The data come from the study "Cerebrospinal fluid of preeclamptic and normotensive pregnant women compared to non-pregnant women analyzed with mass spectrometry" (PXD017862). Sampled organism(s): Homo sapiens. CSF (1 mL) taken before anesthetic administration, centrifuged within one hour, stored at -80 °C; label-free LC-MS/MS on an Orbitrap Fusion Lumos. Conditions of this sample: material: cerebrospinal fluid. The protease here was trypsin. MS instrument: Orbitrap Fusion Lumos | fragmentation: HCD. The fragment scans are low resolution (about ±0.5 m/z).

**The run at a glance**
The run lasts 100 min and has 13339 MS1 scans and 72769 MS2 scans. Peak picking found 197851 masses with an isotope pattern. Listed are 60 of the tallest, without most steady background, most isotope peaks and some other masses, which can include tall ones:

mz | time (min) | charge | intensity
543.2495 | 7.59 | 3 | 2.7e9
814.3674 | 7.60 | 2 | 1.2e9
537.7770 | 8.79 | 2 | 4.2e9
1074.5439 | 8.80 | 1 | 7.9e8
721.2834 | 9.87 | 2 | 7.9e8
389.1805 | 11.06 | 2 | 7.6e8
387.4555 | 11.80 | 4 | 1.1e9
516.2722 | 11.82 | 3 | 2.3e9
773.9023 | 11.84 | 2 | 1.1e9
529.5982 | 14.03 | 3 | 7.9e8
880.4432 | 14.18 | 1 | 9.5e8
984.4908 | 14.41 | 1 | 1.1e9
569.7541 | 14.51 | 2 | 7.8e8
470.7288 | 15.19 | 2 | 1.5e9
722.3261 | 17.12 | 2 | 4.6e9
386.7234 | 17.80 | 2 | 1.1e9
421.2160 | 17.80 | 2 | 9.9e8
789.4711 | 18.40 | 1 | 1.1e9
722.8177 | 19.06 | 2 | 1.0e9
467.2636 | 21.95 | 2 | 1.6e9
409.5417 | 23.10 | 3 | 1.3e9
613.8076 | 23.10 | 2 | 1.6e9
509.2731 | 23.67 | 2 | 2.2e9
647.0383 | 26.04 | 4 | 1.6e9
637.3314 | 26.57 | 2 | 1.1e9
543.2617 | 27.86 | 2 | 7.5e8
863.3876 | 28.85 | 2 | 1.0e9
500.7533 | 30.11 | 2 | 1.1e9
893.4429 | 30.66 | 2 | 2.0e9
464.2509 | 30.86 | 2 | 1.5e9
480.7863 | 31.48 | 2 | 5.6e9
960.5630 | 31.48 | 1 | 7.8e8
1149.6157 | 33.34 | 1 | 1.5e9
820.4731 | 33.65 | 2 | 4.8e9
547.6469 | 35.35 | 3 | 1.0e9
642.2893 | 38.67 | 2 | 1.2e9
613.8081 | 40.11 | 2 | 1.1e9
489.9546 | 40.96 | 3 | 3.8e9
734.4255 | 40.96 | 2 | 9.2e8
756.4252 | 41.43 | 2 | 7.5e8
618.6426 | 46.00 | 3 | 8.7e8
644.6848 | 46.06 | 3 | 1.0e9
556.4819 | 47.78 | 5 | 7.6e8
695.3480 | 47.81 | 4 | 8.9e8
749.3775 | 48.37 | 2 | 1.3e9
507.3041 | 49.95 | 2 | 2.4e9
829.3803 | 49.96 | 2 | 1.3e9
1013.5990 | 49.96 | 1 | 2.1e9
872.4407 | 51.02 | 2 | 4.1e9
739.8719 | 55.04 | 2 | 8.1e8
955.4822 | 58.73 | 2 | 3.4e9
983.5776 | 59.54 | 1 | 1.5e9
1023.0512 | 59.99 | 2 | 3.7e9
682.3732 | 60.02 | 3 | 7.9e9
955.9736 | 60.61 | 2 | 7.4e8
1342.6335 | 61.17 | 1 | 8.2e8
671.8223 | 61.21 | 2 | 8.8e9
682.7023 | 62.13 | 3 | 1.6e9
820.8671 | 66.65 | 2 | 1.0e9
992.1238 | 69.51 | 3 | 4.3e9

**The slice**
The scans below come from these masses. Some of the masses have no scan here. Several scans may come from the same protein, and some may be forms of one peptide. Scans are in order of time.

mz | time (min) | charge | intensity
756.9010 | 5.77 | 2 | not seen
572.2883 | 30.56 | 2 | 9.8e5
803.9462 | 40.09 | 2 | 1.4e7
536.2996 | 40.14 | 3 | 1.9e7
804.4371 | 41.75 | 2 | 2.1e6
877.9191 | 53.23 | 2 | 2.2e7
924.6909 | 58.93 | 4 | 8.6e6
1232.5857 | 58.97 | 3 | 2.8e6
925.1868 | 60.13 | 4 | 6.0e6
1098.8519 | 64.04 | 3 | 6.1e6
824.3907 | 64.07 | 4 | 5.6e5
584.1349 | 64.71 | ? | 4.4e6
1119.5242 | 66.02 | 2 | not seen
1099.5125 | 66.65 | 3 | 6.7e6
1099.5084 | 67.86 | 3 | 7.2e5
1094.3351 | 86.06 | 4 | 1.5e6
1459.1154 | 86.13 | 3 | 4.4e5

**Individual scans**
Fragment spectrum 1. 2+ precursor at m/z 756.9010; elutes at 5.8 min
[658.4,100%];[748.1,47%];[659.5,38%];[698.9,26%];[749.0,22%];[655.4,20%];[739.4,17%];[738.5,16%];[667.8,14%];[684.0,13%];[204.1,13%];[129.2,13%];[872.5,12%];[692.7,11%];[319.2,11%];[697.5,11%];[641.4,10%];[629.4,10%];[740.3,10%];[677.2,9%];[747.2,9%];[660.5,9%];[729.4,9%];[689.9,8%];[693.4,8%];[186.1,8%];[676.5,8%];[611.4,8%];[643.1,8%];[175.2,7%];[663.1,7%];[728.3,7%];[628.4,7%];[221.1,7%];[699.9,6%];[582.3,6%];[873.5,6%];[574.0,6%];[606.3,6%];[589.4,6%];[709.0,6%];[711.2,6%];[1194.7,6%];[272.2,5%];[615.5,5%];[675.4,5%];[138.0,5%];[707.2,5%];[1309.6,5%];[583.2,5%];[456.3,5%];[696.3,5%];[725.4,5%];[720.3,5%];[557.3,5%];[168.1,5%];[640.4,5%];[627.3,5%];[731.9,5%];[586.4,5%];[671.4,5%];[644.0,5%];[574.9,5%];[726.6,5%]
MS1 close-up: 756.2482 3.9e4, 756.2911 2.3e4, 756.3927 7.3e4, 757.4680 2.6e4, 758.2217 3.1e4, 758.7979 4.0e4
Interpreted peaks: 204.1 [y2 +GK]; 319.2 [y3 +D]; 456.3 [y4 +H]; 641.4 [y6 +GQ]; 872.5 [b7]; 1194.7 [b10 +GQH]; 655.4 [b11++ +D]; 129.2 [y1-H2O]; 186.1 [y2-H2O]; 684.0 [b12++ or y12-H2O++]; 739.4 [b6-H2O or y7-NH3]; 748.1 [precursor-H2O++]; 873.5 [b7 isotope]
Peptide: KVLYRPDGQHDGK (prob. 0.99)
Source protein: Contactin-1 (CNTN1, Q12860)

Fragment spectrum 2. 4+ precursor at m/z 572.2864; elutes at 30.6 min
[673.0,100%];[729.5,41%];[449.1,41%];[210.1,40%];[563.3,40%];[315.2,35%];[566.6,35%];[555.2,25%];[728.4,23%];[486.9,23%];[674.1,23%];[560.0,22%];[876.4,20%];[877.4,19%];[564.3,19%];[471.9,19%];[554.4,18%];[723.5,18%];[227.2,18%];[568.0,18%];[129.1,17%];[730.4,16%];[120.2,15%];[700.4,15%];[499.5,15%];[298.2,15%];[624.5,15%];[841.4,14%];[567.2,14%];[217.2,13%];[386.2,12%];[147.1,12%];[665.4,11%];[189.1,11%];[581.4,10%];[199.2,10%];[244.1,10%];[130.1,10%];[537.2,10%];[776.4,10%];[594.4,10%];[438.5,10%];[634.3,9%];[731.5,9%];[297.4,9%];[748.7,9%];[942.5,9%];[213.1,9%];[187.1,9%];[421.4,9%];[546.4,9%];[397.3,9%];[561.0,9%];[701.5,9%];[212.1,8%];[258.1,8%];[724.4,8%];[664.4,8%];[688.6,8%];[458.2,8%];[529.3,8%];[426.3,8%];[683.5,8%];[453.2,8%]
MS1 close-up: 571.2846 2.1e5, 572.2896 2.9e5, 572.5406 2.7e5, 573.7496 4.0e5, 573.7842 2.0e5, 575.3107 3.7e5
Interpreted peaks: 546.4 [y4]; 876.4 [y7 +SN(+0.98)K]; 560.0 [y10++ +GNA]; 624.5 [y11++ +E]; 673.0 [y12++ +P]; 449.1 [y12+++]; 723.5 [y13++ +T]; 581.4 [b5]; 728.4 [b6 +F]; 841.4 [b7 +L]; 421.4 [b7++]; 942.5 [b8 +T]; 471.9 [b8++]; 529.3 [y4-NH3]; 258.1 [a2]; 563.3 [b5-H2O or y15-H2O+++]; 568.0 [precursor-H2O++++]; 120.2 [Imm-F]
Peptide: ERPPTFLTPEGNASN(+0.98)KEELR (prob. 0.80) / ERPPTFLTPEGN(+0.98)ASNKEELR (prob. 0.05)
The peaks do not settle the modification site.
Source protein: Neuronal cell adhesion molecule (NRCAM, Q92823)

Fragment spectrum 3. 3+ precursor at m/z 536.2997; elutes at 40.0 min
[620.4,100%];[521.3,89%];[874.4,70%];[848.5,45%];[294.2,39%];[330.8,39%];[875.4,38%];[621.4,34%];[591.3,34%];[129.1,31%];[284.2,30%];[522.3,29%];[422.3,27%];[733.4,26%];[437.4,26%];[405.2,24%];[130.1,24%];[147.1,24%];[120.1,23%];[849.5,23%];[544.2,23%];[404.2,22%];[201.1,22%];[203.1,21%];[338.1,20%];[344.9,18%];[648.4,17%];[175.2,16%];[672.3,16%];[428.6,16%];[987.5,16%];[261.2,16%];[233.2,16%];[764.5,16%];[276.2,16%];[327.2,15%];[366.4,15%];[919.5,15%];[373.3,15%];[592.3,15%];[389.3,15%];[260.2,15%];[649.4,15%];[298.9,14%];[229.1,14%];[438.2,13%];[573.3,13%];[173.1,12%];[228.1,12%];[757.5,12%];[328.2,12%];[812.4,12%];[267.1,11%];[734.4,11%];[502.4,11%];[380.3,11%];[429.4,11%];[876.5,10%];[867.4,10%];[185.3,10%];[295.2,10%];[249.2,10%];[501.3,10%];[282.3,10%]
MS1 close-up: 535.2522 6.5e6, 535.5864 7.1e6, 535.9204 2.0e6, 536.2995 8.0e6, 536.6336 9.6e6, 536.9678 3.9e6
Interpreted peaks: 147.1 [y1 +K]; 294.2 [y2 +F]; 422.3 [y3 +Q]; 521.3 [y4 +V]; 261.2 [y4++]; 620.4 [y5 +V]; 733.4 [y6 +I]; 848.5 [y7 +D]; 919.5 [y8 +A]; 203.1 [b2 +TT]; 591.3 [b5 +KPY]; 344.9 [b6++ +P]; 380.3 [b7++ +A]; 874.4 [b8 +D]; 987.5 [b9 +I]; 129.1 [y1-H2O]; 276.2 [y2-H2O]; 404.2 [y3-H2O]; 405.2 [y3-NH3]; 573.3 [b5-H2O]; 175.2 [a2]; 120.1 [Imm-F]; 522.3 [y4 isotope]; 592.3 [b5 isotope]; 621.4 [y5 isotope]; 734.4 [y6 isotope]; 849.5 [y7 isotope]; 875.4 [b8 isotope]
Peptide: TTKPYPADIVVQFK (prob. 0.99)
Source protein: Contactin-1 (CNTN1, Q12860)

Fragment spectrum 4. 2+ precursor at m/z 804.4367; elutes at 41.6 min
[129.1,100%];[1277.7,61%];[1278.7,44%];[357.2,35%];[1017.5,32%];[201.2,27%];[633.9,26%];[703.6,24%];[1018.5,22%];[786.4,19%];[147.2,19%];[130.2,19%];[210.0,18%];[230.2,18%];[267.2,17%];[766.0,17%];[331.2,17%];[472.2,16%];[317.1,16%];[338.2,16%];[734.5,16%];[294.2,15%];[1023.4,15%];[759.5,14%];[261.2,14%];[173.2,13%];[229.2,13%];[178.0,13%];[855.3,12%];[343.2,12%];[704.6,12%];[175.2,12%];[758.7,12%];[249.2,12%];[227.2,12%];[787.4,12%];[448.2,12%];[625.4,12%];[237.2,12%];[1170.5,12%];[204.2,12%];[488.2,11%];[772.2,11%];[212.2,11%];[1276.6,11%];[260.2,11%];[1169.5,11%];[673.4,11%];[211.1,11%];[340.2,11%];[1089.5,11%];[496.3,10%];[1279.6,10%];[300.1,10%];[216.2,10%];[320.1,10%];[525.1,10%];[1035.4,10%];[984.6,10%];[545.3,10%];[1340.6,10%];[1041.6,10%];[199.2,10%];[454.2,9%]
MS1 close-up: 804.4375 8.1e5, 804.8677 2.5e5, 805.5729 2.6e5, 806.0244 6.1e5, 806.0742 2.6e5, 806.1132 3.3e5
Interpreted peaks: 147.2 [y1 +K]; 294.2 [y2 +F]; 734.5 [y6]; 1017.5 [y9 +PAD]; 1277.7 [y11 +PY]; 703.6 [y12++ +K]; 331.2 [b3 +TTK]; 759.5 [b7]; 129.1 [y1-H2O]; 175.2 [a2]; 1018.5 [y9 isotope]; 1278.7 [y11 isotope]
Peptide: TTKPYPADIVVQ(+0.98)FK (prob. 0.95)
Source protein: Contactin-1 (CNTN1, Q12860)

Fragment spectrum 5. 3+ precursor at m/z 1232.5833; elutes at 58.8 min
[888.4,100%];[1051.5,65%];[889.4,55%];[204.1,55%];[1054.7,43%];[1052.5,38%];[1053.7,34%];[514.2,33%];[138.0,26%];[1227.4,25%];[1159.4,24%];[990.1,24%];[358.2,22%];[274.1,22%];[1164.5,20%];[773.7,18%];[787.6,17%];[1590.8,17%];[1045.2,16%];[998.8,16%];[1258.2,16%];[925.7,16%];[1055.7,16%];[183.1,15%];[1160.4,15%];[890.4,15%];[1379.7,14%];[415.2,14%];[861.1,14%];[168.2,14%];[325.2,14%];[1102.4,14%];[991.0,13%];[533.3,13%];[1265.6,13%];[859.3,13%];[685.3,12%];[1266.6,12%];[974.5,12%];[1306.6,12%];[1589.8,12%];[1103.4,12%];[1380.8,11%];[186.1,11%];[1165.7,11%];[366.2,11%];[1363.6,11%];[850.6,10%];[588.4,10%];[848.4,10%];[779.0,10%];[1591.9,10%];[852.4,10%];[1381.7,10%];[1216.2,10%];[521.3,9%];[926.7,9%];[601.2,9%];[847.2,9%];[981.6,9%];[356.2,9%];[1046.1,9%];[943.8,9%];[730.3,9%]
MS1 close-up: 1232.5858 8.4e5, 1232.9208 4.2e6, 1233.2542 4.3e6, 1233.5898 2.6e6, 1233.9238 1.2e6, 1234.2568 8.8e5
Interpreted peaks: 204.1 [y2 +GK]; 533.3 [y5 +SLE]; 888.4 [y8 +PEE]; 1051.5 [y9 +Y]; 1164.5 [y10 +I]; 1265.6 [y11 +T]; 1379.7 [y12 +N]; 1589.8 [y14 +PI]; 358.2 [b3 +YGH]; 415.2 [b4 +G]; 514.2 [b5 +V]; 601.2 [b6 +S]; 730.3 [b7 +E]; 859.3 [b8 +E]; 974.5 [b9 +D]; 1306.6 [b12 +KGF]; 1363.6 [b13 +G]; 787.6 [b15++ +PI]; 861.1 [b16++ +F]; 925.7 [b17++ +E]; 990.1 [b18++ +E]; 1053.7 [b19++ +Q]; 1216.2 [b22++ +PIN]; 186.1 [y2-H2O]; 1045.2 [b19-H2O++]; 852.4 [b16-NH3++ or b16-H2O++]; 1102.4 [b10 or b20++]; 889.4 [y8 isotope]; 1052.5 [y9 isotope]; 1165.7 [y10 isotope]; 1380.8 [y12 isotope]
Peptide: YGHGVSEEDKGFGPIFEEQPINTIYPEESLEGK (prob. 0.99)
Source protein: Contactin-1 (CNTN1, Q12860)

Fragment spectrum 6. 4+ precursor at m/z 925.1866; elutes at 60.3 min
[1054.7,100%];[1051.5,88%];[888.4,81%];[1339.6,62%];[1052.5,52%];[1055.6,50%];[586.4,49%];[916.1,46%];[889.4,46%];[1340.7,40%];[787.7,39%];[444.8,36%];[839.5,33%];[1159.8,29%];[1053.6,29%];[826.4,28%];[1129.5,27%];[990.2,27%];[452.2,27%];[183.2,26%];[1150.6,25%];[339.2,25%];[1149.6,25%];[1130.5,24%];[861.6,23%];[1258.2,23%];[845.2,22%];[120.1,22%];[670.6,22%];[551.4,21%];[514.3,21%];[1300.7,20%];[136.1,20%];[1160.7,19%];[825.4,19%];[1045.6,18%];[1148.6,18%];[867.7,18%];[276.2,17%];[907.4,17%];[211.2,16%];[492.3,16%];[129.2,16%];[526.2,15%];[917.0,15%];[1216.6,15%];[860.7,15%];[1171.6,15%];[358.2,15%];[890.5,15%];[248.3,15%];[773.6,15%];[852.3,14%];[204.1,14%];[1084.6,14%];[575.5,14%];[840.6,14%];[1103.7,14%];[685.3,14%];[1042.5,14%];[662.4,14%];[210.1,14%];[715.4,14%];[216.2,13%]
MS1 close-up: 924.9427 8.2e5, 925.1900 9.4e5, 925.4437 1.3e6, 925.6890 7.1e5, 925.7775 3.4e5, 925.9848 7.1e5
Interpreted peaks: 204.1 [y2 +GK]; 662.4 [y6]; 888.4 [y8 +PE]; 444.8 [y8++]; 1051.5 [y9 +Y]; 526.2 [y9++]; 358.2 [b3 +YGH]; 514.3 [b5 +GV]; 787.7 [b15++]; 860.7 [b16++ +F]; 1216.6 [b22++]; 845.2 [b23+++ +T]; 1258.2 [b23-H2O++]; 1084.6 [b10-H2O or b29+++]; 120.1 [Imm-F]; 136.1 [Imm-Y]; 889.4 [y8 isotope]; 1052.5 [y9 isotope]
Peptide: YGHGVSEEDKGFGPIFEEQPIN(+0.98)TIYPEESLEGK picked at isotope +1 (prob. 0.55) / YGHGVSEEDKGFGPIFEEQ(+0.98)PINTIYPEESLEGK picked at isotope +1 (prob. 0.30)
Source protein: Contactin-1 (CNTN1, Q12860)

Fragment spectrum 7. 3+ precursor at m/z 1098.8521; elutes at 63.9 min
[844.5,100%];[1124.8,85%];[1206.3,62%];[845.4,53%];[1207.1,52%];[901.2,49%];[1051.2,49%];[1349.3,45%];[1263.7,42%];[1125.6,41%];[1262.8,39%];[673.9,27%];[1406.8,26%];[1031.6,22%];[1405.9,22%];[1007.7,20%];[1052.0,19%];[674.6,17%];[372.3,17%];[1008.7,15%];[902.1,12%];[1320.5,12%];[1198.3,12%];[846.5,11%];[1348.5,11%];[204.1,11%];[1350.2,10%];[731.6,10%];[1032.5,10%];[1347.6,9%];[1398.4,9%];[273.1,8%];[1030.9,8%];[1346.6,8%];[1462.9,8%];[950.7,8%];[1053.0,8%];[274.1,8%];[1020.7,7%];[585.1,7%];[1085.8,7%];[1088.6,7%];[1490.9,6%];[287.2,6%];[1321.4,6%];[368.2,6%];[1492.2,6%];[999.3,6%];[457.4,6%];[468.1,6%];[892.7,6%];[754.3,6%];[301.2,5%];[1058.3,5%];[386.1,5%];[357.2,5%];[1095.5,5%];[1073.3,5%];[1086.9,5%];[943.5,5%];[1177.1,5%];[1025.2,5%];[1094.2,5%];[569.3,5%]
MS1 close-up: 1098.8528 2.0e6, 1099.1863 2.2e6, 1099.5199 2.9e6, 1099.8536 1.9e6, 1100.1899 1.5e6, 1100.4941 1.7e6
Interpreted peaks: 569.3 [y4]; 1346.6 [y10]; 673.9 [y10++]; 731.6 [y11++ +D]; 901.2 [y14++ +LPE]; 950.7 [y15++ +V]; 1007.7 [y16++ +N]; 1051.2 [y17++ +S]; 1124.8 [y18++ +F]; 1206.3 [y19++ +Y]; 1262.8 [y20++ +L]; 1320.5 [y21++ +D]; 1348.5 [y22++ +G]; 1405.9 [y23++ +N]; 1490.9 [y25++ +GL]; 372.3 [b4]; 943.5 [y7-NH3]; 754.3 [b8-NH3]; 1263.7 [b12-H2O]; 287.2 [a3]
Peptide: VSQGLNGDLYFSNVLPEDTREDYIC(+57.02)YAR (prob. 0.99)
Source protein: Neuronal cell adhesion molecule (NRCAM, Q92823)

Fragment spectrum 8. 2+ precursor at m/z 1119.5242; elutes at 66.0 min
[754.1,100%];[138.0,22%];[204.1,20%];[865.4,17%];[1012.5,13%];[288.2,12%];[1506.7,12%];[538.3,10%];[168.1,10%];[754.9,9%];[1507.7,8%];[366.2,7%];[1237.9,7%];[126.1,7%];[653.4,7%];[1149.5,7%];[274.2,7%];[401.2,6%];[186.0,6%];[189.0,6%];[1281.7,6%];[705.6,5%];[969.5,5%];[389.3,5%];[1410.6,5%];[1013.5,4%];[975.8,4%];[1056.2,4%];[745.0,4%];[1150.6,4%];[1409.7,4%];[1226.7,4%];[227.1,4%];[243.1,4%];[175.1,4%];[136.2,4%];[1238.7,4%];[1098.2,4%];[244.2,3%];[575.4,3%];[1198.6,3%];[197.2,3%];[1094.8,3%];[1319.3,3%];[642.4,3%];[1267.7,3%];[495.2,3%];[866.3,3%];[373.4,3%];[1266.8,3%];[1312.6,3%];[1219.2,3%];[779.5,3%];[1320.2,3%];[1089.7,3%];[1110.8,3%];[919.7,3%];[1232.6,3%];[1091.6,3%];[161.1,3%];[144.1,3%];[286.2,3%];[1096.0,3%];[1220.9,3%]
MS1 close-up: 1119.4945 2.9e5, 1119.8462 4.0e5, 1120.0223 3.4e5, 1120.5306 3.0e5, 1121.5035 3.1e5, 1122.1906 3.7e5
Interpreted peaks: 175.1 [y1 +R]; 538.3 [y4 +LSY]; 653.4 [y5 +D]; 865.4 [y7 +PD]; 1012.5 [y8 +F]; 1149.5 [y9 +H]; 575.4 [y9++]; 1312.6 [y10 +Y]; 1409.7 [y11 +P]; 1506.7 [y12 +P]; 754.1 [y12++]; 189.0 [b2 +GM]; 288.2 [b3 +V]; 401.2 [b4 +L]; 1226.7 [b11]; 161.1 [a2]; 373.4 [a4]; 1198.6 [a11]; 136.2 [Imm-Y]; 866.3 [y7 isotope]; 1013.5 [y8 isotope]; 1150.6 [y9 isotope]; 1507.7 [y12 isotope]
Peptide: GMVLLCDPPYHFPDDLSYR (prob. 0.99)
Source protein: Contactin-1 (CNTN1, Q12860)

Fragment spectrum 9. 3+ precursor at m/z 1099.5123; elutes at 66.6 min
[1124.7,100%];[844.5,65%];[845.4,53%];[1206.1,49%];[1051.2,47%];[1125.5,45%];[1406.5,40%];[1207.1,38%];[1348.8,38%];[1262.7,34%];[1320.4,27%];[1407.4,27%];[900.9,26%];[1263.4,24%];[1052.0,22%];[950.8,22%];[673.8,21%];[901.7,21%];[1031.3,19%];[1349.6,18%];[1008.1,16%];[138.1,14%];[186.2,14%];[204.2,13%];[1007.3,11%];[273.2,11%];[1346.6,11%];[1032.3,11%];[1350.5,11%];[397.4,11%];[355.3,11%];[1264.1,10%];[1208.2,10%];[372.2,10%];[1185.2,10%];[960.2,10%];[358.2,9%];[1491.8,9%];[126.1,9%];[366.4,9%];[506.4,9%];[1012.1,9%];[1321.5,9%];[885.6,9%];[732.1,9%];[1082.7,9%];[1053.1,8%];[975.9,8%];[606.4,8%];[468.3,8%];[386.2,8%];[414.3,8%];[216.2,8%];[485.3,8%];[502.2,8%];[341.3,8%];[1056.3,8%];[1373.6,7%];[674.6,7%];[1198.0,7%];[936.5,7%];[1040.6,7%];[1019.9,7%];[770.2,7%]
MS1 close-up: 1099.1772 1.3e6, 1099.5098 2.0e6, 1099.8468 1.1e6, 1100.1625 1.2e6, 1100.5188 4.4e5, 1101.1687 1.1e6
Interpreted peaks: 1346.6 [y10]; 673.8 [y10++]; 900.9 [y14++]; 950.8 [y15++ +V]; 1007.3 [y16++ +N]; 1051.2 [y17++ +S]; 1124.7 [y18++ +F]; 1206.1 [y19++ +Y]; 1262.7 [y20++ +L]; 1320.4 [y21++ +D]; 1348.8 [y22++ +G]; 1406.5 [y23++ +N(+0.98)]; 372.2 [b4]; 485.3 [b5 +L]; 885.6 [b9]; 355.3 [b4-NH3]; 468.3 [b5-NH3]; 844.5 [b16-H2O++ or y13++]; 975.9 [b18++ or y24+++]; 1031.3 [b10-NH3 or y26-H2O+++]
Peptide: VSQGLN(+0.98)GDLYFSNVLPEDTREDYIC(+57.02)YAR picked at isotope +1 (prob. 0.85)
Source protein: Neuronal cell adhesion molecule (NRCAM, Q92823)

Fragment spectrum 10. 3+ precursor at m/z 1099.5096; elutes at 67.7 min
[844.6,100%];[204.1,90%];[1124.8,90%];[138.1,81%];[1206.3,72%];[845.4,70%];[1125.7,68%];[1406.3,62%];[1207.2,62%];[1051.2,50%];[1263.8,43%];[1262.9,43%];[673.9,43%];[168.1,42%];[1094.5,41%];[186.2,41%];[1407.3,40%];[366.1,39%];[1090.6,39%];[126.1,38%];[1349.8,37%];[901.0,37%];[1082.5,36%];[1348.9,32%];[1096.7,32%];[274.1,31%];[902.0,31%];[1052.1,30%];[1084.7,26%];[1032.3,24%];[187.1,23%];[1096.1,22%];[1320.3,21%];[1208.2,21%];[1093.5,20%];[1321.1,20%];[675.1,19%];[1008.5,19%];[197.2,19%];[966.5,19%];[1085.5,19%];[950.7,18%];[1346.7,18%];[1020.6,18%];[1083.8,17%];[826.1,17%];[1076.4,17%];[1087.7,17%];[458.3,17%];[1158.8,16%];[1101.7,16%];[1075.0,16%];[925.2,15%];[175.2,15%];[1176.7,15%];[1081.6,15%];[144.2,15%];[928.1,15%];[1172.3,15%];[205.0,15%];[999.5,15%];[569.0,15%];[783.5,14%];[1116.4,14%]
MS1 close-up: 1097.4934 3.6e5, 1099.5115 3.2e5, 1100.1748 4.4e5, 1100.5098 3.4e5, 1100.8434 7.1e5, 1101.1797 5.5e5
Interpreted peaks: 175.2 [y1 +R]; 569.0 [y4 +C(+57.02)YA]; 1346.7 [y10]; 673.9 [y10++]; 901.0 [y14++]; 950.7 [y15++ +V]; 1051.2 [y17++ +SN]; 1124.8 [y18++ +F]; 1206.3 [y19++ +Y]; 1262.9 [y20++ +L]; 1320.3 [y21++ +D]; 1348.9 [y22++ +G]; 1406.3 [y23++ +N(+0.98)]; 966.5 [b18-H2O++]; 1020.6 [a10]; 844.6 [y13++ or b16-H2O++]; 1093.5 [precursor-H2O+++]
Peptide: VSQGLN(+0.98)GDLYFSNVLPEDTREDYIC(+57.02)YAR picked at isotope +1 (prob. 0.60) / VSQ(+0.98)GLN(+0.98)GDLYFSNVLPEDTREDYIC(+57.02)YAR (prob. 0.15) / VSQGLN(+0.98)GDLYFSN(+0.98)VLPEDTREDYIC(+57.02)YAR (prob. 0.05)
Source protein: Neuronal cell adhesion molecule (NRCAM, Q92823)

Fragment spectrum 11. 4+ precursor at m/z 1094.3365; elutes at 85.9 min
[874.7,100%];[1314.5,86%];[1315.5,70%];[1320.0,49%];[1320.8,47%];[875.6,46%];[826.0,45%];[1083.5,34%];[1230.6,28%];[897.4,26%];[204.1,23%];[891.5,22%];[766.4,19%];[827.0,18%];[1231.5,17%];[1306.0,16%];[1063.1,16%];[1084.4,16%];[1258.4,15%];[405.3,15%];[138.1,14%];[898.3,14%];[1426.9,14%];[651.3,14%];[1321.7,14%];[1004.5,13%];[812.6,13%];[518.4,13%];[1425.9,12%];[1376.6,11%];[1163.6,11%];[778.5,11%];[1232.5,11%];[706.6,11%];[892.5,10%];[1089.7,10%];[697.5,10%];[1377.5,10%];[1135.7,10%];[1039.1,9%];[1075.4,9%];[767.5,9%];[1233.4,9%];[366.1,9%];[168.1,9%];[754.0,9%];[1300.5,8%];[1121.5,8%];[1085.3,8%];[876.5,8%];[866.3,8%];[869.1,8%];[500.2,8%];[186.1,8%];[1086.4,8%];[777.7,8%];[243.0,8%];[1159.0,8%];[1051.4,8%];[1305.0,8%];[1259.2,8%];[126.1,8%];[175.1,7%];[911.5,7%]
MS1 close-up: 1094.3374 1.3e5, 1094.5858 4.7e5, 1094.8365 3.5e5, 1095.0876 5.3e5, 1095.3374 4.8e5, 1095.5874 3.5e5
Interpreted peaks: 175.1 [y1 +R]; 651.3 [y5]; 766.4 [y6 +D]; 897.4 [y7 +M]; 1083.5 [y8 +W]; 1230.6 [y9 +F]; 777.7 [y12++ +PII]; 826.0 [y13++ +P]; 874.7 [y14++ +P]; 1320.0 [y22++]; 1376.6 [y23++ +L]; 1425.9 [y24++ +V]; 186.1 [b3++ +EKL]; 500.2 [b4 +E]; 706.6 [b13++]; 812.6 [b15++ +LV]; 869.1 [b16++ +L]; 1314.5 [b24++]; 1163.6 [b21-H2O++]; 767.5 [y6 isotope]; 898.3 [y7 isotope]; 1084.4 [y8 isotope]; 1231.5 [y9 isotope]
Peptide: EKLEPITLQSGQSLVLPC(+57.02)RPPIGLPPPIIFWMDNSFQR (prob. 0.90)
Source protein: Neuronal cell adhesion molecule (NRCAM, Q92823)

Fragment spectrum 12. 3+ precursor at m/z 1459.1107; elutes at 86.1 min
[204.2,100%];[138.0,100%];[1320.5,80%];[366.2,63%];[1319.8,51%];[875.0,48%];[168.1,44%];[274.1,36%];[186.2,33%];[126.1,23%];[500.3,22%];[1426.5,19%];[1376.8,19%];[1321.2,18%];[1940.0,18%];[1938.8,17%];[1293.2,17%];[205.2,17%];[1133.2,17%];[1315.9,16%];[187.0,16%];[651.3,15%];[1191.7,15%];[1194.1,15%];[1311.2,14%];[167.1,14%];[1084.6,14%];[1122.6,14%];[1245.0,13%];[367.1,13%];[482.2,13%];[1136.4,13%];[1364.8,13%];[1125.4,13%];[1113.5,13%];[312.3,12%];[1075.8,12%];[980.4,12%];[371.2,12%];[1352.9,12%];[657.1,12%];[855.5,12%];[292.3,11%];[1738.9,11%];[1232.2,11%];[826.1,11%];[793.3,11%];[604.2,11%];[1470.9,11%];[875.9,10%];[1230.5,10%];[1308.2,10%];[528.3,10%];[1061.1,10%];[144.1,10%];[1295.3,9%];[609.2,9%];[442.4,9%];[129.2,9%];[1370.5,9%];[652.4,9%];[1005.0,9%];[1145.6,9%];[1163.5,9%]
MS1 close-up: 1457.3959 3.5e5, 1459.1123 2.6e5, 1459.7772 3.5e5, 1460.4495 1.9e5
Interpreted peaks: 1084.6 [y8]; 875.0 [y14++]; 1113.5 [y19++]; 1191.7 [y20++ +R]; 1320.5 [y22++ +PC(+57.02)]; 1376.8 [y23++ +L]; 1426.5 [y24++ +V]; 1938.8 [y34++]; 371.2 [b3 +EKL]; 186.2 [b3++]; 500.3 [b4 +E]; 1075.8 [b19++]; 1311.2 [y22-H2O++]; 482.2 [b4-H2O]; 793.3 [b7-H2O]; 1122.6 [b10-NH3]
Peptide: EKLEPITLQSGQSLVLPC(+57.02)RPPIGLPPPIIFWMDNSFQ(+0.98)R (prob. 0.35) / EKLEPITLQSGQSLVLPC(+57.02)RPPIGLPPPIIFWMDN(+0.98)SFQR (prob. 0.25)
The peaks do not settle the modification site.
Source protein: Neuronal cell adhesion molecule (NRCAM, Q92823), if the peptide is right

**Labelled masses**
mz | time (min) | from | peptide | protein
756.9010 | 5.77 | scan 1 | KVLYRPDGQHDGK | CNTN1
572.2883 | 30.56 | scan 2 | ERPPTFLTPEGNASN(+0.98)KEELR (site uncertain) | NRCAM
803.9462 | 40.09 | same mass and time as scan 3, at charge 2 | TTKPYPADIVVQFK | CNTN1
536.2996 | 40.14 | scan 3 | TTKPYPADIVVQFK | CNTN1
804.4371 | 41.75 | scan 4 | TTKPYPADIVVQ(+0.98)FK | CNTN1
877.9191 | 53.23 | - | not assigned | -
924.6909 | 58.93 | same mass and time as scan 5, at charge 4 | YGHGVSEEDKGFGPIFEEQPINTIYPEESLEGK | CNTN1
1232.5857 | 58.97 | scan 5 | YGHGVSEEDKGFGPIFEEQPINTIYPEESLEGK | CNTN1
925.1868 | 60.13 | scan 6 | YGHGVSEEDKGFGPIFEEQPIN(+0.98)TIYPEESLEGK picked at isotope +1 (uncertain) | CNTN1
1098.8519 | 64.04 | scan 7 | VSQGLNGDLYFSNVLPEDTREDYIC(+57.02)YAR | NRCAM
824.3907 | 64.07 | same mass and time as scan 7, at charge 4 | VSQGLNGDLYFSNVLPEDTREDYIC(+57.02)YAR | NRCAM
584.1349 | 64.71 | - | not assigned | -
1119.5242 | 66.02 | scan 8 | GMVLLCDPPYHFPDDLSYR | CNTN1
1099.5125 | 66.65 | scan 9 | VSQGLN(+0.98)GDLYFSNVLPEDTREDYIC(+57.02)YAR picked at isotope +1 | NRCAM
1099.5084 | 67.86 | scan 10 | VSQGLN(+0.98)GDLYFSNVLPEDTREDYIC(+57.02)YAR picked at isotope +1 (modification uncertain) | NRCAM
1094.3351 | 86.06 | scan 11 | EKLEPITLQSGQSLVLPC(+57.02)RPPIGLPPPIIFWMDNSFQR | NRCAM
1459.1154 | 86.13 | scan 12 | EKLEPITLQSGQSLVLPC(+57.02)RPPIGLPPPIIFWMDNSFQ(+0.98)R (only a guess) | NRCAM, if the peptide is right

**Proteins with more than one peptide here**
- Scans 1, 3, 4, 5, 6 and 8: 4 peptides of Contactin-1 (CNTN1, Q12860). These scans cover residues 28-60, 153-171, 236-249 and 941-953 of its 1018 residues.
- Scans 2, 7, 9, 10 and 11: 3 peptides of Neuronal cell adhesion molecule (NRCAM, Q92823). These scans cover residues 150-187, 194-221 and 265-284 of its 1304 residues. Scan 12 may belong here too.